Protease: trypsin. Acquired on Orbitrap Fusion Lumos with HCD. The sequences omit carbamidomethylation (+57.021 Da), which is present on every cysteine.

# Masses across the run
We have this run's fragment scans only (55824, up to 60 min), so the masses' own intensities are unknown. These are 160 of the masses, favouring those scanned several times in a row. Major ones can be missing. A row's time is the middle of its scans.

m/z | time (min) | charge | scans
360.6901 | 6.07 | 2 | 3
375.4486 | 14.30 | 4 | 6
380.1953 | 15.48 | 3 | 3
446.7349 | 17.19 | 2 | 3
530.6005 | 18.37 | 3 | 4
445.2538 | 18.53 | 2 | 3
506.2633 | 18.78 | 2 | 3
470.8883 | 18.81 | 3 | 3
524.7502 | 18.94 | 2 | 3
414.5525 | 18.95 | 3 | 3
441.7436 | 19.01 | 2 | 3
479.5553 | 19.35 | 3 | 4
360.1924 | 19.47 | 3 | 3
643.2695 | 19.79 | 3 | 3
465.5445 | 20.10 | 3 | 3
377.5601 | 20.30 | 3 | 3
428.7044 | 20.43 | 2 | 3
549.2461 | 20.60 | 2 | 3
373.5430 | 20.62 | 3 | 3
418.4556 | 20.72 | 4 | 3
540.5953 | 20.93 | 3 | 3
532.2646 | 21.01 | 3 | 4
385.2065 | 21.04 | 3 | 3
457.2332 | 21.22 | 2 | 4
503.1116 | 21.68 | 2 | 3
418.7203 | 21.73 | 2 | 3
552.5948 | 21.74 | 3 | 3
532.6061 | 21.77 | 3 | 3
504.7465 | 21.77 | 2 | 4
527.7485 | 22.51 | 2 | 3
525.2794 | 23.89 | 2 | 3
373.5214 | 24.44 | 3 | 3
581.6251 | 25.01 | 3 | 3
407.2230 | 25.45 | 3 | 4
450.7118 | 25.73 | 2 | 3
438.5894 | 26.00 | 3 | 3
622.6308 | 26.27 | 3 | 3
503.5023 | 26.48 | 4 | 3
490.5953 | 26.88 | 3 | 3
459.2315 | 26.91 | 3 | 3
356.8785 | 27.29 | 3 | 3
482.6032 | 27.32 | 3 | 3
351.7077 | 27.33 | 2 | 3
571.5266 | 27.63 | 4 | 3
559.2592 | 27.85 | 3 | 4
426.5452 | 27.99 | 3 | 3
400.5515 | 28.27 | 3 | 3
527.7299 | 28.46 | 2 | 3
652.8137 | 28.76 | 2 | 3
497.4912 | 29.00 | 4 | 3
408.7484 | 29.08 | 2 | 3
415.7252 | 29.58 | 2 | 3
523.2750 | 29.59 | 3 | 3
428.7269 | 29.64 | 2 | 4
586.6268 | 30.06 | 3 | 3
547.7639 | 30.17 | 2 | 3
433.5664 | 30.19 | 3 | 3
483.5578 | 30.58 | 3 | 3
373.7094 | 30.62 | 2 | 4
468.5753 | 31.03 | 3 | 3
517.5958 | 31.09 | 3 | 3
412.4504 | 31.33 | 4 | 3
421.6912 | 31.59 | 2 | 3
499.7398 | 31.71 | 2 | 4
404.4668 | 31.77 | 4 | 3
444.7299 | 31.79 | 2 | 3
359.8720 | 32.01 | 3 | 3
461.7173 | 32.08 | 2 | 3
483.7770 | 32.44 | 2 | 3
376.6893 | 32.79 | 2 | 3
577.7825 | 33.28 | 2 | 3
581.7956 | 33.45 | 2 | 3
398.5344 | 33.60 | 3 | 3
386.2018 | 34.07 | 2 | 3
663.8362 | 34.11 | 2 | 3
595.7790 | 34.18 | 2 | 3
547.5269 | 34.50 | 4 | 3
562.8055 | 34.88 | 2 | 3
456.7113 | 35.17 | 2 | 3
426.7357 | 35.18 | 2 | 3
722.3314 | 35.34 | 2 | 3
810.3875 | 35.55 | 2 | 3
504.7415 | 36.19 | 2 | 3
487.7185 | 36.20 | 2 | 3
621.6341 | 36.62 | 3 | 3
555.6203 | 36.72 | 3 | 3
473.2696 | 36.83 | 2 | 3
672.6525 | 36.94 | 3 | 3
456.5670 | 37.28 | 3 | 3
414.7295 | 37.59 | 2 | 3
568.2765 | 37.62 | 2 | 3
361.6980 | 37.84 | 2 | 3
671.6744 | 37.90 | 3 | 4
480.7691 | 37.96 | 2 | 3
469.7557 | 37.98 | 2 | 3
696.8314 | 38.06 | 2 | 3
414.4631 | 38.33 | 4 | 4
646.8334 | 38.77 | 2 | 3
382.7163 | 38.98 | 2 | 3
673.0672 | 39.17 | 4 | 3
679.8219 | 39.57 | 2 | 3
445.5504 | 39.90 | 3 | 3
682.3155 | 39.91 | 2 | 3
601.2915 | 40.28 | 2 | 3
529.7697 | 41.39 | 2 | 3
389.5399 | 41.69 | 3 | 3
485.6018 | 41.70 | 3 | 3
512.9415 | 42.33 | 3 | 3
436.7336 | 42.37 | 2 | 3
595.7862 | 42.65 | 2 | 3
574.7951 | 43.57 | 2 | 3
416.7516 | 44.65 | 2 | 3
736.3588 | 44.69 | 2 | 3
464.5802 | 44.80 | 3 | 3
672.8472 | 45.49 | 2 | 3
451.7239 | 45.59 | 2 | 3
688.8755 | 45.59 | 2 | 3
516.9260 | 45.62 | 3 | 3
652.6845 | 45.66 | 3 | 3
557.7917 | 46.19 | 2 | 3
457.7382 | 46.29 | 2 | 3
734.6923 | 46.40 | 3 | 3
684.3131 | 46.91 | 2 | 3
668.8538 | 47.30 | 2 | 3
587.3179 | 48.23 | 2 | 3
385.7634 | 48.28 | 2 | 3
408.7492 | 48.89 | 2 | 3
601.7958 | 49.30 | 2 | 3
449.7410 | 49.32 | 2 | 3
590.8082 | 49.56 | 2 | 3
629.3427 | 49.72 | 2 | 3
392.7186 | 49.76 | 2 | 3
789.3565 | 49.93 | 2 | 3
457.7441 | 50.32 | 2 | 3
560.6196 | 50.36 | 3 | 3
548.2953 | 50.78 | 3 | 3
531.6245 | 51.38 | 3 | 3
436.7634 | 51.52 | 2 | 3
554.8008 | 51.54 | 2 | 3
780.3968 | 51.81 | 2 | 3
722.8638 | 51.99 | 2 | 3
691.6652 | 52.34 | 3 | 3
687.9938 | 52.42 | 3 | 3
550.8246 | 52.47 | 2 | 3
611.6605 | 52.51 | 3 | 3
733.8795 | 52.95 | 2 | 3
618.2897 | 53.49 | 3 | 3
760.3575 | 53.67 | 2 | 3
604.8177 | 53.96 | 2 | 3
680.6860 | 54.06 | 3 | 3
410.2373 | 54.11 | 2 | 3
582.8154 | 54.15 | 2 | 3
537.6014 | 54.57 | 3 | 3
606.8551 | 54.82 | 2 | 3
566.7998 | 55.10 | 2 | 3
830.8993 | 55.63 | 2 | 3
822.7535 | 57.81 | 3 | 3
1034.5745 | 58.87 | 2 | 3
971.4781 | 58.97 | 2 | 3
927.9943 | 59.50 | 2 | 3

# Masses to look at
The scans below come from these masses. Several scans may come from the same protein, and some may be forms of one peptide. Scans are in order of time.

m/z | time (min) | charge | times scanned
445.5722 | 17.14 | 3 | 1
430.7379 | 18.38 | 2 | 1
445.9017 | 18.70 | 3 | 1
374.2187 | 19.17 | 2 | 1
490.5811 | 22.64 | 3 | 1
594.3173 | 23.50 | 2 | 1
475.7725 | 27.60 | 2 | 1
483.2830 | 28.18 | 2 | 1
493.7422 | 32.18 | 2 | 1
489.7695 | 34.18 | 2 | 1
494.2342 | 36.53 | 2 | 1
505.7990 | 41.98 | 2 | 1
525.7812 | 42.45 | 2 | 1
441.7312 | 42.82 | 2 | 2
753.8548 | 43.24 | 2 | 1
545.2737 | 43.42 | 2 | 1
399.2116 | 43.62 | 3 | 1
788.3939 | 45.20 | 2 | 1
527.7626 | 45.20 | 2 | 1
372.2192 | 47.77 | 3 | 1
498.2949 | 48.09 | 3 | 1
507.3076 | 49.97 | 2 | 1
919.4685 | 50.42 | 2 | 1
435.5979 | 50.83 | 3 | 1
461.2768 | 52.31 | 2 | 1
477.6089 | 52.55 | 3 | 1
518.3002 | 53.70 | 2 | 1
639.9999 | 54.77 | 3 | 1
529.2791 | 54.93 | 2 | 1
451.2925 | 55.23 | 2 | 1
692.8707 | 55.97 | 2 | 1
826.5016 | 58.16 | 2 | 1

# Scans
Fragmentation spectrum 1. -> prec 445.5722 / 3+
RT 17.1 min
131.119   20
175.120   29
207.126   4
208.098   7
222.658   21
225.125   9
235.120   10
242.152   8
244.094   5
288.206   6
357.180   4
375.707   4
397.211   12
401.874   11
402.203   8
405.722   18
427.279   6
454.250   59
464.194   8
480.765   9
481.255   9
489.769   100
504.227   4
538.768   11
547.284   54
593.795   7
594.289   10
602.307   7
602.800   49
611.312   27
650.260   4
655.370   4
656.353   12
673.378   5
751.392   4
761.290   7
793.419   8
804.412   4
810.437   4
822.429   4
Top hit: LQDAPHNDLRR (confident)
Assignments:
| m/z | ion |
|---|---|
| 489.769 | y8^2 |
| 454.250 | y7^2 |
| 547.284 | y9^2 |
| 602.800 | y10-17^2 |
| 175.120 | y1 |
| 611.312 | y10^2 |
| 222.658 | y3^2 |
| 405.722 | y6^2 |
| 656.353 | y5-17 |
| 397.211 | y6-17^2 |
| 538.768 | y9-17^2 |
| 235.120 | PH internal |
| 480.765 | y8-18^2 |
| 481.255 | y8-17^2 |
| 225.125 | b2-17 |
| 464.194 | PHND internal |
| 242.152 | b2 |
| 793.419 | y6-17 |
| 602.307 | y10-18^2 |
| 427.279 | y3-17 |
| 673.378 | y5 |
| 244.094 | QD internal |
| 655.370 | y5-18 |
| 357.180 | b3 |
| 810.437 | y6 |
| 207.126 | PH-28 internal |

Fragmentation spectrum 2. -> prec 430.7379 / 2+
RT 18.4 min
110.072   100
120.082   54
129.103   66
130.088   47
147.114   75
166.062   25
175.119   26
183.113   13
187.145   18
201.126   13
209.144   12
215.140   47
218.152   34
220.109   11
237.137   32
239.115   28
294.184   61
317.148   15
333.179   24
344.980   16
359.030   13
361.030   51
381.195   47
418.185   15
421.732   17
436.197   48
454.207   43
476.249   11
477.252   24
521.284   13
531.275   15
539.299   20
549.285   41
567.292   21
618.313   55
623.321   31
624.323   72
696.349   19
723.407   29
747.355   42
Top hit: HTNTIFK (fairly confident)
Assignments:
| m/z | ion |
|---|---|
| 110.072 | imm. H |
| 147.114 | y1 |
| 129.103 | y1-18 |
| 294.184 | y2 |
| 120.082 | imm. F |
| 436.197 | b4-18 |
| 215.140 | TI internal |
| 130.088 | y1-17 |
| 454.207 | b4 |
| 549.285 | b5-18 |
| 723.407 | y6 |
| 239.115 | b2 |
| 567.292 | b5 |
| 539.299 | a5 |
| 696.349 | b6-18 |
| 187.145 | TI-28 internal |
| 421.732 | prec-18^2 |
| 317.148 | TNT internal |

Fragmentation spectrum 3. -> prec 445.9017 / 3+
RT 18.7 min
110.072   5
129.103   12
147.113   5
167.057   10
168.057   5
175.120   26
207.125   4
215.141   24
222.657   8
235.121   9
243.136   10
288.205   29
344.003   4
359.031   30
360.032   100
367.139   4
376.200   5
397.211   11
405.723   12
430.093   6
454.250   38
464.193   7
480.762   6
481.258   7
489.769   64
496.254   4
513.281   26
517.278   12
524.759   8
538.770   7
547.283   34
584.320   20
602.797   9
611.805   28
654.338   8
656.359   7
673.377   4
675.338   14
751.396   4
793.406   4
Against scan 1, the neutral mass is about 0.99 Da heavier. The peaks in common include that scan's y1, y3^2, y5, y6^2, y7^2, y8^2 and y9^2. Moved by the same mass, divided by the ion's charge: scan 1's b2 to 243.136, y10^2 to 611.805.
Top hit: LQ[Deamidated]DAPHNDLRR (confident)
Assignments:
| m/z | ion |
|---|---|
| 489.769 | y8^2 |
| 454.250 | y7^2 |
| 547.283 | y9^2 |
| 611.805 | y10^2 |
| 175.120 | y1 |
| 215.141 | a2 |
| 405.723 | y6^2 |
| 397.211 | y6-17^2 |
| 243.136 | b2 |
| 602.797 | y10-18^2 |
| 235.121 | PH internal |
| 222.657 | y3^2 |
| 464.193 | PHND internal |
| 481.258 | y8-17^2 |
| 656.359 | y5-17 |
| 538.770 | y9-17^2 |
| 480.762 | y8-18^2 |
| 110.072 | imm. H |
| 207.125 | PH-28 internal |
| 793.406 | y6-17 |
| 673.377 | y5 |
| 367.139 | HND internal |

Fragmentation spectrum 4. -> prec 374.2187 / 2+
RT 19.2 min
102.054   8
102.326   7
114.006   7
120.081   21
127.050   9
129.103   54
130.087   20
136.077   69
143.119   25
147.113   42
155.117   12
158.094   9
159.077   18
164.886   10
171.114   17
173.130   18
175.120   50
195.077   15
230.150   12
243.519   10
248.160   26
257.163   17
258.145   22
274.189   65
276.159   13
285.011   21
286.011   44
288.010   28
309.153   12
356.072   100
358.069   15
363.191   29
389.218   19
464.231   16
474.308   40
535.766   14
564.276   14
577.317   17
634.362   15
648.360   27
Top hit: VALTSEK (fairly confident)
Assignments:
| m/z | ion |
|---|---|
| 129.103 | y1-18 |
| 147.113 | y1 |
| 363.191 | y3 |
| 648.360 | y6 |
| 143.119 | a2 |
| 258.145 | y2-18 |
| 130.087 | y1-17 |
| 577.317 | y5 |
| 171.114 | b2 |
| 464.231 | y4 |
| 276.159 | y2 |
| 102.054 | imm. E |

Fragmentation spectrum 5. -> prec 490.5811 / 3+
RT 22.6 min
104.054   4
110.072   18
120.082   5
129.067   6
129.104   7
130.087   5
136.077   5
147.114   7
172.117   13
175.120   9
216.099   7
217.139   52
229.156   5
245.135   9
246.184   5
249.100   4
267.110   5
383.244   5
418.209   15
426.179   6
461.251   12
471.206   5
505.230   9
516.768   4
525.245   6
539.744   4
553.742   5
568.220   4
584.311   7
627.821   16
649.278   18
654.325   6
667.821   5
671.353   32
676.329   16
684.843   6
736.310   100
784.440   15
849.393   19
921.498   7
Top hit: TNGFEHISSNHVK (confident)
Assignments:
| m/z | ion |
|---|---|
| 671.353 | y6 |
| 110.072 | imm. H |
| 627.821 | y11^2 |
| 676.329 | y12-17^2 |
| 784.440 | y7 |
| 461.251 | y8^2 |
| 147.114 | y1 |
| 921.498 | y8 |
| 129.104 | y1-18 |
| 216.099 | b2 |
| 684.843 | y12^2 |
| 654.325 | y6-17 |
| 426.179 | SSNH internal |
| 471.206 | GFEH internal |
| 246.184 | y2 |
| 229.156 | y2-17 |
| 383.244 | y3 |
| 120.082 | imm. F |
| 130.087 | y1-17 |
| 516.768 | y9-18^2 |

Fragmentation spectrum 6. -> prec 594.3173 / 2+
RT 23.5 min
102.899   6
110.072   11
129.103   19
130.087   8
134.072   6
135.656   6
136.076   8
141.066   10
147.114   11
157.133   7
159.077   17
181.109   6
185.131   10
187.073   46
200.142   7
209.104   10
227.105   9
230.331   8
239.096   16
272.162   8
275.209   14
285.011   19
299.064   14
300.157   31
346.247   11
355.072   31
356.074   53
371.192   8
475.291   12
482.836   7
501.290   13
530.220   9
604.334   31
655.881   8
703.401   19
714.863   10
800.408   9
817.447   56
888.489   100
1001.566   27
Top hit: GELANVEEAKK (fairly confident)
Assignments:
| m/z | ion |
|---|---|
| 888.489 | y8 |
| 817.447 | y7 |
| 187.073 | b2 |
| 604.334 | y5 |
| 300.157 | b3 |
| 1001.566 | y9 |
| 703.401 | y6 |
| 129.103 | y1-18 |
| 159.077 | a2 |
| 275.209 | y2 |
| 501.290 | y9^2 |
| 475.291 | y4 |
| 346.247 | y3 |
| 147.114 | y1 |
| 185.131 | LA internal |
| 371.192 | b4 |
| 272.162 | a3 |
| 130.087 | y1-17 |
| 200.142 | AK internal |
| 157.133 | LA-28 internal |

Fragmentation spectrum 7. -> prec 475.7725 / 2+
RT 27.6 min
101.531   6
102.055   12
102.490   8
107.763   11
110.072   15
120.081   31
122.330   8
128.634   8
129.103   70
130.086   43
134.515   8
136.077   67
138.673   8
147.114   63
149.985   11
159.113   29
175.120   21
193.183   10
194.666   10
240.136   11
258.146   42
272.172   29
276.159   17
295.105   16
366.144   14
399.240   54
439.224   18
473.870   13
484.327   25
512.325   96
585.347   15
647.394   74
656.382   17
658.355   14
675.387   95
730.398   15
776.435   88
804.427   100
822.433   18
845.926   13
Top hit: RLEIYEK (tentative)
Assignments:
| m/z | ion |
|---|---|
| 804.427 | b6 |
| 512.325 | b4 |
| 675.387 | b5 |
| 776.435 | y6-18 |
| 647.394 | a5 |
| 129.103 | y1-18 |
| 136.077 | imm. Y |
| 147.114 | y1 |
| 399.240 | b3 |
| 130.086 | y1-17 |
| 258.146 | y2-18 |
| 484.327 | a4 |
| 439.224 | y3 |
| 276.159 | y2 |
| 102.055 | imm. E |

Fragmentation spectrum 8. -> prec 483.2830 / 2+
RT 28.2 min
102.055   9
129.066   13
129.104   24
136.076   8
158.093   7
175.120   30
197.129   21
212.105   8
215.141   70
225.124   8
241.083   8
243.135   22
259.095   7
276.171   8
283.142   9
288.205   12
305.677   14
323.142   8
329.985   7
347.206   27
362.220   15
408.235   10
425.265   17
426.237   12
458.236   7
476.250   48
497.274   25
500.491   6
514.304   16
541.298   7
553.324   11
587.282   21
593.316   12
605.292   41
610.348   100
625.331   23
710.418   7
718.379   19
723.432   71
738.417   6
Top hit: EIIGQHIR (confident)
Assignments:
| m/z | ion |
|---|---|
| 610.348 | y5 |
| 723.432 | y6 |
| 215.141 | a2 |
| 175.120 | y1 |
| 243.135 | b2 |
| 425.265 | y3 |
| 362.220 | y6^2 |
| 305.677 | y5^2 |
| 288.205 | y2 |
| 593.316 | y5-17 |
| 553.324 | y4 |
| 408.235 | y3-17 |
| 102.055 | a1 |
| 225.124 | b2-18 |
| 158.093 | y1-17 |
| 541.298 | b5 |

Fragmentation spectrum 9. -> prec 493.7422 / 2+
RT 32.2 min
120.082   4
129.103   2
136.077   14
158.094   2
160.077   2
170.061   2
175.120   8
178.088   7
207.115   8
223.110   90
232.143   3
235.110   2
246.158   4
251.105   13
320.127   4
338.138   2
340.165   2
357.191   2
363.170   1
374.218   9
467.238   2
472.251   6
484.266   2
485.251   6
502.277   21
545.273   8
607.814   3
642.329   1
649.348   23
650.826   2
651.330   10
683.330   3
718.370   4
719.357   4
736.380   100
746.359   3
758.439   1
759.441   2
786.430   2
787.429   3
Top hit: SYSFQQAR (confident)
Assignments:
| m/z | ion |
|---|---|
| 736.380 | y6 |
| 223.110 | a2 |
| 649.348 | y5 |
| 502.277 | y4 |
| 136.077 | imm. Y |
| 251.105 | b2 |
| 374.218 | y3 |
| 175.120 | y1 |
| 207.115 | SF-28 internal |
| 485.251 | y4-17 |
| 320.127 | b3-18 |
| 120.082 | imm. F |
| 719.357 | y6-17 |
| 246.158 | y2 |
| 718.370 | y6-18 |
| 338.138 | b3 |
| 357.191 | y3-17 |
| 484.266 | y4-18 |
| 235.110 | SF internal |
| 158.094 | y1-17 |
| 363.170 | SFQ internal |

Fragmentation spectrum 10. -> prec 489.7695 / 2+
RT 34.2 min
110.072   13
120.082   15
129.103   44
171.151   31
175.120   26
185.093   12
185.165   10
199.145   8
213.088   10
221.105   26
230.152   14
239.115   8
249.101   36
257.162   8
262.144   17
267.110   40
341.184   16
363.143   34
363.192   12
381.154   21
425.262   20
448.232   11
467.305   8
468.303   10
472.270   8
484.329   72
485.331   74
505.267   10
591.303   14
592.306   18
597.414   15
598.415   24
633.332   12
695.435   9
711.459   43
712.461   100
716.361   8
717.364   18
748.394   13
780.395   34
Top hit: VVFQTAQ[Deamidated]GK (doubtful); VVFQ[Deamidated]TAQGK (doubtful)
The fragments leave the site open.
Assignments, assuming the first:
| m/z | ion |
|---|---|
| 129.103 | y1-18 |
| 780.395 | y7 |
| 171.151 | a2 |
| 120.082 | imm. F |
| 633.332 | y6 |
| 505.267 | y5 |
| 199.145 | b2 |

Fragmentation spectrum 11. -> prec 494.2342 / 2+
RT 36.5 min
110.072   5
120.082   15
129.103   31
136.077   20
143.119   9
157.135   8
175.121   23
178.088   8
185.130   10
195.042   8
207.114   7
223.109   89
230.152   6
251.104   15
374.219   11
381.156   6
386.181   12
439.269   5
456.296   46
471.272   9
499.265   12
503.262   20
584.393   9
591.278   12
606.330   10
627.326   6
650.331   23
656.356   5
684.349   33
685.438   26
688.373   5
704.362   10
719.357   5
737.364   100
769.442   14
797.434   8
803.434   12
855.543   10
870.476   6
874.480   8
Compared with scan 9, the neutral mass is about 0.98 Da heavier. Recurring here: scan 9's b2, y1 and y3. Shifted by that mass: scan 9's y4 to 503.262, y5 to 650.331, y6 to 737.364.
Top hit: SYSFQ[Deamidated]QAR (fairly confident)
Assignments:
| m/z | ion |
|---|---|
| 737.364 | y6 |
| 223.109 | a2 |
| 650.331 | y5 |
| 175.121 | y1 |
| 136.077 | imm. Y |
| 503.262 | y4 |
| 120.082 | imm. F |
| 251.104 | b2 |
| 374.219 | y3 |
| 719.357 | y6-18 |

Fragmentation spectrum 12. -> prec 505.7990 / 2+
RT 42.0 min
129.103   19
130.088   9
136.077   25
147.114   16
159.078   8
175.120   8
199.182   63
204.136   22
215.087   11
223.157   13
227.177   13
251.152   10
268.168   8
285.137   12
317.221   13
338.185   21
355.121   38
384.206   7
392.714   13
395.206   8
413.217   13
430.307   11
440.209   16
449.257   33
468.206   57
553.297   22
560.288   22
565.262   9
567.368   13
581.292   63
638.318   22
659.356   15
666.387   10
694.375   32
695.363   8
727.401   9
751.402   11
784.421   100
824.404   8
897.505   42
Top hit: ILGCHIIGK (confident)
Assignments:
| m/z | ion |
|---|---|
| 784.421 | y7 |
| 581.292 | b5 |
| 199.182 | a2 |
| 468.206 | LGCH internal |
| 897.505 | y8 |
| 355.121 | GCH internal |
| 449.257 | y8^2 |
| 694.375 | b6 |
| 204.136 | y2 |
| 553.297 | a5 |
| 129.103 | y1-18 |
| 147.114 | y1 |
| 227.177 | b2 |
| 317.221 | y3 |
| 567.368 | y5 |
| 392.714 | y7^2 |
| 223.157 | HI-28 internal |
| 430.307 | y4 |
| 251.152 | HI internal |
| 666.387 | a6 |
| 130.088 | y1-17 |
| 727.401 | y6 |

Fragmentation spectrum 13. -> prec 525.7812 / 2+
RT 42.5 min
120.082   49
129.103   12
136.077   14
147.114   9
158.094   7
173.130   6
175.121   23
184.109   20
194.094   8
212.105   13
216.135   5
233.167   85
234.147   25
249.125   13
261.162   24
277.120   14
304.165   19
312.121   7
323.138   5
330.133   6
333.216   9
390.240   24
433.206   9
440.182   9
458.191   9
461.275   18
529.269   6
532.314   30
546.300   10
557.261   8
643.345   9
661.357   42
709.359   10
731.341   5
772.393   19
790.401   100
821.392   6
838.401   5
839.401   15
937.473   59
Top hit: IFEEAAGVSK (confident)
Assignments:
| m/z | ion |
|---|---|
| 790.401 | y8 |
| 233.167 | a2 |
| 937.473 | y9 |
| 120.082 | imm. F |
| 661.357 | y7 |
| 532.314 | y6 |
| 234.147 | y2 |
| 261.162 | b2 |
| 390.240 | y4 |
| 772.393 | y8-18 |
| 461.275 | y5 |
| 277.120 | FE internal |
| 249.125 | FE-28 internal |
| 129.103 | y1-18 |
| 333.216 | y3 |
| 147.114 | y1 |
| 643.345 | y7-18 |
| 312.121 | EEA-18 internal |
| 330.133 | EEA internal |
| 216.135 | y2-18 |

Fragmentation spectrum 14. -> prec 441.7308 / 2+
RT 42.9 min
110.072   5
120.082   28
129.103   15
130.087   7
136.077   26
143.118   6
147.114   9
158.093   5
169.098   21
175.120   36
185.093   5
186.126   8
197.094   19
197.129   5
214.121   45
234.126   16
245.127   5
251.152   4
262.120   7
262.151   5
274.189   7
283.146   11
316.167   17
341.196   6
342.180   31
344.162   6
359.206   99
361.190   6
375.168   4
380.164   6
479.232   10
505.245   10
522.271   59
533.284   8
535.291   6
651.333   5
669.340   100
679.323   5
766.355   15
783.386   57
Top hit: VNFYPSR (confident)
Assignments:
| m/z | ion |
|---|---|
| 669.340 | y5 |
| 359.206 | y3 |
| 522.271 | y4 |
| 783.386 | y6 |
| 214.121 | b2 |
| 175.120 | y1 |
| 342.180 | y3-17 |
| 120.082 | imm. F |
| 136.077 | imm. Y |
| 197.094 | b2-17 |
| 234.126 | NF-28 internal |
| 766.355 | y6-17 |
| 505.245 | y4-17 |
| 186.126 | a2 |
| 262.120 | NF internal |
| 341.196 | y3-18 |
| 344.162 | b3-17 |
| 361.190 | b3 |
| 158.093 | y1-17 |
| 245.127 | y2-17 |
| 185.093 | PS internal |
| 262.151 | y2 |
| 651.333 | y5-18 |

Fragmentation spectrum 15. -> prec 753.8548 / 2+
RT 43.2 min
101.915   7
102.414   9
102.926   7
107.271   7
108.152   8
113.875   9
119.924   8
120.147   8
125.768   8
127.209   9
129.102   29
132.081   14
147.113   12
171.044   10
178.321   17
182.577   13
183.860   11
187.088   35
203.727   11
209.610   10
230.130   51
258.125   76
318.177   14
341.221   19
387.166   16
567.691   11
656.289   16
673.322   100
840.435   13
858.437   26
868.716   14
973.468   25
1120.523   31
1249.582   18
Top hit: AWEFDGKPEENGK (confident)
Assignments:
| m/z | ion |
|---|---|
| 673.322 | y6 |
| 258.125 | b2 |
| 230.130 | a2 |
| 1120.523 | y10 |
| 129.102 | y1-18 |
| 858.437 | y8 |
| 973.468 | y9 |
| 1249.582 | y11 |
| 387.166 | b3 |
| 656.289 | y6-17 |
| 318.177 | y3 |
| 840.435 | y8-18 |
| 147.113 | y1 |

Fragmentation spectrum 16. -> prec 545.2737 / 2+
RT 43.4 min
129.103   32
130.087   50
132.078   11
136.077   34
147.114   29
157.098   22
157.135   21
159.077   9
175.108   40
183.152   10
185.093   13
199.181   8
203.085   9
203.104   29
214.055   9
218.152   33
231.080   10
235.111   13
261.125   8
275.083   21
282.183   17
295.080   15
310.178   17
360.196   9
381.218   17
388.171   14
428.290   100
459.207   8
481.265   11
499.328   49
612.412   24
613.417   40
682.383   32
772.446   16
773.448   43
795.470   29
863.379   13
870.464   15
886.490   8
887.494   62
Top hit: M[Oxidation]M[Oxidation]LSTIAYK (confident)
Assignments:
| m/z | ion |
|---|---|
| 130.087 | y1-17 |
| 136.077 | imm. Y |
| 129.103 | y1-18 |
| 682.383 | y6 |
| 795.470 | y7 |
| 147.114 | y1 |
| 310.178 | y2 |
| 381.218 | y3 |
| 295.080 | b2 |
| 231.080 | b2-64 |

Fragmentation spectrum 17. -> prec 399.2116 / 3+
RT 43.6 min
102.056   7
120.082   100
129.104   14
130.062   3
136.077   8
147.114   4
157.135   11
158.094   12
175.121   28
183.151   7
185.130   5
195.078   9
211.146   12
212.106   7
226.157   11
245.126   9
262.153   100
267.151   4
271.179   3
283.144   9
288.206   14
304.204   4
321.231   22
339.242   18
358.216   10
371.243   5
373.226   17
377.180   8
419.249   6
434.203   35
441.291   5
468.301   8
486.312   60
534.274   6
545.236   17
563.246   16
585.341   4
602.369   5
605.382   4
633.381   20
Top hit: KPIFFEGDSR (confident)
Assignments:
| m/z | ion |
|---|---|
| 120.082 | imm. F |
| 262.153 | y2 |
| 486.312 | b4 |
| 434.203 | y4 |
| 175.121 | y1 |
| 321.231 | b3-18 |
| 633.381 | b5 |
| 339.242 | b3 |
| 545.236 | y5-18 |
| 563.246 | y5 |
| 211.146 | PI internal |
| 158.094 | y1-17 |
| 226.157 | b2 |
| 358.216 | PIF internal |
| 245.126 | y2-17 |
| 377.180 | y3 |
| 468.301 | b4-18 |
| 102.056 | imm. E |
| 183.151 | PI-28 internal |
| 605.382 | a5 |

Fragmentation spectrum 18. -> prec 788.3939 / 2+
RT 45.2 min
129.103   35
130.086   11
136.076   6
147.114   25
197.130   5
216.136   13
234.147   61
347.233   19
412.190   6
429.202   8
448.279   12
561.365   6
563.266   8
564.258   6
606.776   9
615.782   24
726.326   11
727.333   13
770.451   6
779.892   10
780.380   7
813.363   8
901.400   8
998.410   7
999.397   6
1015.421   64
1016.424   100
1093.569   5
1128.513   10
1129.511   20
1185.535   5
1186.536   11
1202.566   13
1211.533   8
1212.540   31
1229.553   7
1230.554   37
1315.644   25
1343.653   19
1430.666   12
Top hit: RDQYYSSDITLSK (confident)
Assignments:
| m/z | ion |
|---|---|
| 1015.421 | b8 |
| 234.147 | y2 |
| 129.103 | y1-18 |
| 147.114 | y1 |
| 347.233 | y3 |
| 216.136 | y2-18 |
| 448.279 | y4 |
| 726.326 | b5 |
| 130.086 | y1-17 |
| 1128.513 | b9 |
| 563.266 | b4 |
| 813.363 | b6 |
| 1211.533 | b10-18 |
| 1229.553 | b10 |
| 136.076 | imm. Y |
| 561.365 | y5 |

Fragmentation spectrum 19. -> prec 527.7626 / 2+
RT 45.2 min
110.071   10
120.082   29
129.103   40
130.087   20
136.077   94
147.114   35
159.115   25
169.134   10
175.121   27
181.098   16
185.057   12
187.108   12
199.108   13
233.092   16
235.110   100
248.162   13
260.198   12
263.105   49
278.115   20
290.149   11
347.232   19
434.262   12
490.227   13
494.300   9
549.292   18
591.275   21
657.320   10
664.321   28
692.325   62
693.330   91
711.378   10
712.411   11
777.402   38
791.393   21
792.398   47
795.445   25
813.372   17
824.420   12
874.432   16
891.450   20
Top hit: YNLDDSSLK (confident)
Assignments:
| m/z | ion |
|---|---|
| 136.077 | imm. Y |
| 129.103 | y1-18 |
| 777.402 | y7 |
| 147.114 | y1 |
| 664.321 | y6 |
| 891.450 | y8 |
| 130.087 | y1-17 |
| 278.115 | b2 |
| 347.232 | y3 |
| 549.292 | y5 |
| 874.432 | y8-17 |
| 434.262 | y4 |
| 260.198 | y2 |

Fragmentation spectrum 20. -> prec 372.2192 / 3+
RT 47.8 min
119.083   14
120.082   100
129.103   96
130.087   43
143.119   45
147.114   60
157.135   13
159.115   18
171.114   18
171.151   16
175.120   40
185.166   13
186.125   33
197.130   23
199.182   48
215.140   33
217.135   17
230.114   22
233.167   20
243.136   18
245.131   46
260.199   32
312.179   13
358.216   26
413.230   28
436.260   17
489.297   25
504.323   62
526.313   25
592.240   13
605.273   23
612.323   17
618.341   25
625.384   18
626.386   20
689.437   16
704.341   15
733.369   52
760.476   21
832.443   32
Top hit: TQFLVITHR (confident)
Assignments:
| m/z | ion |
|---|---|
| 120.082 | imm. F |
| 175.120 | y1 |
| 413.230 | y3 |
| 526.313 | y4 |
| 230.114 | b2 |
| 625.384 | y5 |
| 312.179 | y2 |

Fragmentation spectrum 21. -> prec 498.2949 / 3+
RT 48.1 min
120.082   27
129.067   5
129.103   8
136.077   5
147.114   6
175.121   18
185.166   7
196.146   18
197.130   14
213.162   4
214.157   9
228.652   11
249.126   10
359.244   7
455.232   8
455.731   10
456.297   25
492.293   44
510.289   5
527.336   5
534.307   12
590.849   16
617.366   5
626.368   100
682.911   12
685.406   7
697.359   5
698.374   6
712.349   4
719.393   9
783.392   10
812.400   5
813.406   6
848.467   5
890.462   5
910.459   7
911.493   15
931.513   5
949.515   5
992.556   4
Top hit: QIALRPEGTAPALR (confident)
Assignments:
| m/z | ion |
|---|---|
| 626.368 | y12^2 |
| 492.293 | prec-18^3 |
| 456.297 | y4 |
| 175.121 | y1 |
| 590.849 | y11^2 |
| 682.911 | y13^2 |
| 534.307 | y10^2 |
| 228.652 | y4^2 |
| 214.157 | a2 |
| 685.406 | y7 |
| 359.244 | y3 |
| 510.289 | b10-18^2 |
| 527.336 | y5 |
| 848.467 | b8-17 |
| 617.366 | y12-18^2 |
| 949.515 | b9-17 |

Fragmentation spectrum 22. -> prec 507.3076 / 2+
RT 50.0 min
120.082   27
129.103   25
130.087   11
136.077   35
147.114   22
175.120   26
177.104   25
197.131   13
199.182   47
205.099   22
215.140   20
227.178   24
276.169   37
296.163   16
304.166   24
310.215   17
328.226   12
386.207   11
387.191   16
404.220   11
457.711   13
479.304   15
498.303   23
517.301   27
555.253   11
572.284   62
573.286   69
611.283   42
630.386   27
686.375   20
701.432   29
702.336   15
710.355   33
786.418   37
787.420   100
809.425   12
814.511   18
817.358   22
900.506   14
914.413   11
Top hit: QALALIQEK (confident)
Assignments:
| m/z | ion |
|---|---|
| 701.432 | y6 |
| 517.301 | y4 |
| 630.386 | y5 |
| 129.103 | y1-18 |
| 498.303 | prec-18^2 |
| 147.114 | y1 |
| 814.511 | y7 |
| 296.163 | b3-17 |
| 387.191 | y3-17 |
| 479.304 | b5-18 |
| 404.220 | y3 |
| 386.207 | y3-18 |
| 130.087 | y1-17 |

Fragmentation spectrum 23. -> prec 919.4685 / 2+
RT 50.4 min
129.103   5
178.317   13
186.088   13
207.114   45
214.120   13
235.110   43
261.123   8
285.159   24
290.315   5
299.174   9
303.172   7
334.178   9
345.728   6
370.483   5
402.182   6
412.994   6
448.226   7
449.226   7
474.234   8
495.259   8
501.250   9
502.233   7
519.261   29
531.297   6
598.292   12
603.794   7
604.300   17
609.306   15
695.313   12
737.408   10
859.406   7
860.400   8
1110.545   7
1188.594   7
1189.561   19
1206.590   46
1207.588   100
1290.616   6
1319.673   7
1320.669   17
Top hit: SFVNALPEENKNFNSK (confident)
Assignments:
| m/z | ion |
|---|---|
| 1206.590 | y10 |
| 207.114 | a2 |
| 235.110 | b2 |
| 519.261 | b5 |
| 285.159 | VNA internal |
| 1189.561 | y10-17 |
| 609.306 | y5 |
| 214.120 | VN internal |
| 186.088 | NA internal |
| 598.292 | PEENK internal |
| 737.408 | y6 |
| 299.174 | NAL internal |
| 334.178 | b3 |
| 501.250 | b5-18 |
| 495.259 | y4 |
| 502.233 | b5-17 |
| 1319.673 | y11 |
| 603.794 | y10^2 |
| 1188.594 | y10-18 |
| 448.226 | b4 |
| 129.103 | y1-18 |

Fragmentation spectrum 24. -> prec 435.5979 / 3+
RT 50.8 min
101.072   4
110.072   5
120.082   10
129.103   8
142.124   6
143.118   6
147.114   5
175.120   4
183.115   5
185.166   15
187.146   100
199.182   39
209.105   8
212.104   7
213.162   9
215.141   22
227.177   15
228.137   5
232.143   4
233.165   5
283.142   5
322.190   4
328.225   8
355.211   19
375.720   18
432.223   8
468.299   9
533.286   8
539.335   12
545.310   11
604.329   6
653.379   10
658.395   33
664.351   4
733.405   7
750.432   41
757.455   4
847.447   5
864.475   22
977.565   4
Top hit: TIIINPNALHAK (confident)
Assignments:
| m/z | ion |
|---|---|
| 187.146 | a2 |
| 750.432 | y7 |
| 199.182 | II-28 internal |
| 864.475 | y8 |
| 215.141 | b2 |
| 355.211 | y3 |
| 375.720 | y7^2 |
| 227.177 | II internal |
| 539.335 | y5 |
| 653.379 | y6 |
| 468.299 | y4 |
| 129.103 | y1-18 |
| 209.105 | HA internal |
| 328.225 | b3 |
| 533.286 | PNALH internal |
| 733.405 | y7-17 |
| 212.104 | NP internal |
| 604.329 | PNALHA internal |
| 110.072 | imm. H |
| 147.114 | y1 |
| 228.137 | IN internal |
| 283.142 | PNA internal |
| 847.447 | y8-17 |
| 322.190 | ALH internal |
| 977.565 | y9 |

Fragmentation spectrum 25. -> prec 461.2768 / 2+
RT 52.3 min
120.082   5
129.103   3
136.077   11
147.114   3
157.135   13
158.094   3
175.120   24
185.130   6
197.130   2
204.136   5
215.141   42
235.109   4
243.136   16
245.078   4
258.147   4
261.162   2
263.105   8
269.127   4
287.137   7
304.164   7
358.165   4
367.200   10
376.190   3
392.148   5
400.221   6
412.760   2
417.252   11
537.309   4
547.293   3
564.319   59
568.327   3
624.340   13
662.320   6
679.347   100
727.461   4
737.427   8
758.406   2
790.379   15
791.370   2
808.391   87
Top hit: ALISGIYGK (fairly confident)
Assignments:
| m/z | ion |
|---|---|
| 624.340 | y6 |
| 157.135 | a2 |
| 136.077 | imm. Y |
| 367.200 | y3 |
| 737.427 | y7 |
| 304.164 | y6-17^2 |
| 185.130 | b2 |
| 204.136 | y2 |
| 537.309 | y5 |
| 129.103 | y1-18 |
| 147.114 | y1 |

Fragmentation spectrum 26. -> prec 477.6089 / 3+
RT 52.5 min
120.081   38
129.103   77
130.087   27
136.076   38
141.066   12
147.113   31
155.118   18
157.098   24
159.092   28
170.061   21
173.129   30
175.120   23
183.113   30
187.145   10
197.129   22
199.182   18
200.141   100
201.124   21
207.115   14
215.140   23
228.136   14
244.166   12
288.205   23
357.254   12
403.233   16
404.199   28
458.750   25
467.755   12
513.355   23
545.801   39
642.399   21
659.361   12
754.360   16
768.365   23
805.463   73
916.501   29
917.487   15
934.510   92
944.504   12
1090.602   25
Top hit: NLLGVEYQ[Deamidated]RPIK (confident)
Assignments:
| m/z | ion |
|---|---|
| 200.141 | a2 |
| 934.510 | y7 |
| 129.103 | y1-18 |
| 805.463 | y6 |
| 545.801 | y9^2 |
| 136.076 | imm. Y |
| 147.113 | y1 |
| 916.501 | y7-18 |
| 130.087 | y1-17 |
| 1090.602 | y9 |
| 458.750 | y7-18^2 |
| 157.098 | GV internal |
| 513.355 | y4 |
| 642.399 | y5 |
| 403.233 | y6^2 |
| 917.487 | y7-17 |
| 228.136 | b2 |
| 357.254 | y3 |
| 467.755 | y7^2 |

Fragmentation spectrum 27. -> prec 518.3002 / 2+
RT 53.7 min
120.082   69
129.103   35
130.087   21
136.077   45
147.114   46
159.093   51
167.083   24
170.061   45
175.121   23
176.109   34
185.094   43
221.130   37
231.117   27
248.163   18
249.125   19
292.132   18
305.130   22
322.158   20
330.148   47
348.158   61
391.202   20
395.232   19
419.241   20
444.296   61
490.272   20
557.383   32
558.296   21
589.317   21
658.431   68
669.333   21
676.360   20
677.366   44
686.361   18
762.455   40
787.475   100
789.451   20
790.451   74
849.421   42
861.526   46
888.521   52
Top hit: FTETIGIVR (confident)
Assignments:
| m/z | ion |
|---|---|
| 787.475 | y7 |
| 120.082 | imm. F |
| 658.431 | y6 |
| 444.296 | y4 |
| 888.521 | y8 |
| 221.130 | a2 |
| 557.383 | y5 |
| 231.117 | b2-18 |
| 175.121 | y1 |
| 249.125 | b2 |

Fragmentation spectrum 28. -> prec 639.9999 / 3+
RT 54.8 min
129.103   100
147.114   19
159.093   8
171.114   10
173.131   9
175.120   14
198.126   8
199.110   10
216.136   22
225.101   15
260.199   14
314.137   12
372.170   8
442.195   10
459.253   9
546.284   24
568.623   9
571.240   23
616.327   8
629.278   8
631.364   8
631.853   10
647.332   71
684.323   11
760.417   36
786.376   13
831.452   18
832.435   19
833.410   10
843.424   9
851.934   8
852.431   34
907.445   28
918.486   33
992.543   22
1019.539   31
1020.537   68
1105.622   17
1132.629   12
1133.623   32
Top hit: SKPTDQELTSAITSHFR (confident)
Assignments:
| m/z | ion |
|---|---|
| 647.332 | y5 |
| 760.417 | y6 |
| 918.486 | y8 |
| 1019.539 | y9 |
| 546.284 | y4 |
| 571.240 | PTDQE internal |
| 216.136 | b2 |
| 831.452 | y7 |
| 225.101 | SH internal |
| 175.120 | y1 |
| 786.376 | b7 |
| 1132.629 | y10 |
| 314.137 | PTD internal |
| 684.323 | PTDQEL internal |
| 442.195 | PTDQ internal |
| 199.110 | b2-17 |
| 843.424 | y15-17^2 |
| 459.253 | y3 |
| 372.170 | SHF internal |
| 198.126 | b2-18 |
| 851.934 | y15^2 |

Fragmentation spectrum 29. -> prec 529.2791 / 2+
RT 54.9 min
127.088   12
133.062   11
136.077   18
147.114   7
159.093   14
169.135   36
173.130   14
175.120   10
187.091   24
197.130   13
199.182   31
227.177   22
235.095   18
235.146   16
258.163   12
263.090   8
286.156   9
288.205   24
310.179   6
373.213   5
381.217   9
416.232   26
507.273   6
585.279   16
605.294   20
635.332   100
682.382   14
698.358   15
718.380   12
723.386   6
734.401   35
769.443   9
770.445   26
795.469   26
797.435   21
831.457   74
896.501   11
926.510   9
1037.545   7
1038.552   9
Compared with scan 16, this peptide measures about 31.99 Da lighter. Shared peaks include scan 16's y1, y2, y3, y6 and y7. Shifted by that mass: scan 16's b2 to 263.090.
Top hit: MMLSTIAYK (confident)
Assignments:
| m/z | ion |
|---|---|
| 795.469 | y7 |
| 235.095 | a2 |
| 136.077 | imm. Y |
| 682.382 | y6 |
| 381.217 | y3 |
| 926.510 | y8 |
| 263.090 | b2 |
| 147.114 | y1 |
| 310.179 | y2 |

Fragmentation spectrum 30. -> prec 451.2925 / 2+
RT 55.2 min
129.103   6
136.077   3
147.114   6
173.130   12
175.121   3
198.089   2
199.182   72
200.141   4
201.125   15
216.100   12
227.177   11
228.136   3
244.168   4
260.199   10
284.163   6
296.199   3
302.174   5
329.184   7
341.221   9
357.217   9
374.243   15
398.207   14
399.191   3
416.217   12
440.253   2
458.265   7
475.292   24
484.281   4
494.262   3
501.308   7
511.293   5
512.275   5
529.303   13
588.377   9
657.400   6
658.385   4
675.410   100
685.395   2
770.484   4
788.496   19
Top hit: IISLTNLK (confident)
Assignments:
| m/z | ion |
|---|---|
| 675.410 | y6 |
| 199.182 | a2 |
| 475.292 | y4 |
| 788.496 | y7 |
| 374.243 | y3 |
| 201.125 | IS internal |
| 216.100 | TN internal |
| 173.130 | IS-28 internal |
| 416.217 | SLTN internal |
| 227.177 | b2 |
| 260.199 | y2 |
| 357.217 | y3-17 |
| 588.377 | y5 |
| 458.265 | y4-17 |
| 329.184 | LTN internal |
| 129.103 | y1-18 |
| 147.114 | y1 |
| 284.163 | SLT-18 internal |
| 657.400 | y6-18 |
| 302.174 | SLT internal |
| 770.484 | y7-18 |
| 658.385 | y6-17 |
| 200.141 | NL-28 internal |
| 296.199 | b3-18 |
| 228.136 | NL internal |
| 198.089 | TN-18 internal |

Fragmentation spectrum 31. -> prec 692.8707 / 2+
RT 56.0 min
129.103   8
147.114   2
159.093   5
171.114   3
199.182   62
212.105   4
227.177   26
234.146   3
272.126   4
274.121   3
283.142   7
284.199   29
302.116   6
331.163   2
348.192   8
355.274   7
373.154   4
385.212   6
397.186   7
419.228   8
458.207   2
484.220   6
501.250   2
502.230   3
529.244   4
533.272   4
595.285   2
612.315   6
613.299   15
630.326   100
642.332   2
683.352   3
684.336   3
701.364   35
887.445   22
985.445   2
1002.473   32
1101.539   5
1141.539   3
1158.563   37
Top hit: IIGVDWAPNANSK (confident)
Assignments:
| m/z | ion |
|---|---|
| 630.326 | y6 |
| 199.182 | a2 |
| 1158.563 | y11 |
| 701.364 | y7 |
| 1002.473 | y9 |
| 284.199 | b3 |
| 227.177 | b2 |
| 887.445 | y8 |
| 613.299 | y6-17 |
| 129.103 | y1-18 |
| 419.228 | y4 |
| 348.192 | y3 |
| 397.186 | PNAN internal |
| 283.142 | APN internal |
| 302.116 | DW internal |
| 385.212 | IGVD internal |
| 612.315 | y6-18 |
| 484.220 | PNANS internal |
| 159.093 | imm. W |
| 1101.539 | y10 |
| 373.154 | DWA internal |
| 533.272 | y5 |
| 212.105 | PN internal |
| 272.126 | GVD internal |
| 683.352 | y7-18 |
| 684.336 | y7-17 |
| 234.146 | y2 |
| 1141.539 | y11-17 |
| 274.121 | DW-28 internal |
| 171.114 | IG internal |
| 985.445 | y9-17 |
| 458.207 | GVDW internal |
| 331.163 | y3-17 |
| 147.114 | y1 |

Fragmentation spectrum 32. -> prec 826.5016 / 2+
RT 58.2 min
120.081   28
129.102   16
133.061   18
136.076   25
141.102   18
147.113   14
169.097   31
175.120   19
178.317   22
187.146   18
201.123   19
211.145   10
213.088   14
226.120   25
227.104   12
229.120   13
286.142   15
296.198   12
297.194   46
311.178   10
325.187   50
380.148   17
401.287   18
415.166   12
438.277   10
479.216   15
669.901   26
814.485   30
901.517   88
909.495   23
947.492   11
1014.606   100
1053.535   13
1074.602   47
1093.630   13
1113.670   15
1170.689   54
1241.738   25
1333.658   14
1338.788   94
Top hit: ISIPAGVISGQEVLLR (confident)
Assignments:
| m/z | ion |
|---|---|
| 1014.606 | y9 |
| 1338.788 | y13 |
| 901.517 | y8 |
| 1170.689 | y11 |
| 325.187 | PAGV internal |
| 169.097 | PA internal |
| 814.485 | y7 |
| 669.901 | y13^2 |
| 1241.738 | y12 |
| 226.120 | PAG internal |
| 201.123 | b2 |
| 175.120 | y1 |
| 401.287 | y3 |
| 141.102 | PA-28 internal |
| 1113.670 | y10 |
| 229.120 | EV internal |
| 296.198 | b3-18 |
| 211.145 | IP internal |
| 438.277 | PAGVI internal |

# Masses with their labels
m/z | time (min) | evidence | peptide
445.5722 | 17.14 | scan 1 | LQDAPHNDLRR
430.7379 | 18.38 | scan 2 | HTNTIFK
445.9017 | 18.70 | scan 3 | LQ[Deamidated]DAPHNDLRR
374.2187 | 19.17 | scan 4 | VALTSEK
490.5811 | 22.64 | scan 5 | TNGFEHISSNHVK
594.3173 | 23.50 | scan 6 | GELANVEEAKK
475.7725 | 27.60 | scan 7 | RLEIYEK (uncertain)
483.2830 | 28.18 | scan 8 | EIIGQHIR
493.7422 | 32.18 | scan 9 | SYSFQQAR
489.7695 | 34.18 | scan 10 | VVFQTAQ[Deamidated]GK (only a guess)
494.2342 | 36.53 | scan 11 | SYSFQ[Deamidated]QAR
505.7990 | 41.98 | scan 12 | ILGCHIIGK
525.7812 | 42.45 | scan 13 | IFEEAAGVSK
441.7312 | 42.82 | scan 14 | VNFYPSR
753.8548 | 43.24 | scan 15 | AWEFDGKPEENGK
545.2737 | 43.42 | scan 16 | M[Oxidation]M[Oxidation]LSTIAYK
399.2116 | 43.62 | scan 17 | KPIFFEGDSR
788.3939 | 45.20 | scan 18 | RDQYYSSDITLSK
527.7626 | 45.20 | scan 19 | YNLDDSSLK
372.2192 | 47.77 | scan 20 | TQFLVITHR
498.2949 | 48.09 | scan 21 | QIALRPEGTAPALR
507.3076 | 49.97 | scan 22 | QALALIQEK
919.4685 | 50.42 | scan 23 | SFVNALPEENKNFNSK
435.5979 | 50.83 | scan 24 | TIIINPNALHAK
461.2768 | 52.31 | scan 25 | ALISGIYGK
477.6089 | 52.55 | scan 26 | NLLGVEYQ[Deamidated]RPIK
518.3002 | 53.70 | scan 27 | FTETIGIVR
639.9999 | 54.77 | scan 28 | SKPTDQELTSAITSHFR
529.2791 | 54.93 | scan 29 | MMLSTIAYK
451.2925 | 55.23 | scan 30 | IISLTNLK
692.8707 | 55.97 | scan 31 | IIGVDWAPNANSK
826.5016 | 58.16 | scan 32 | ISIPAGVISGQEVLLR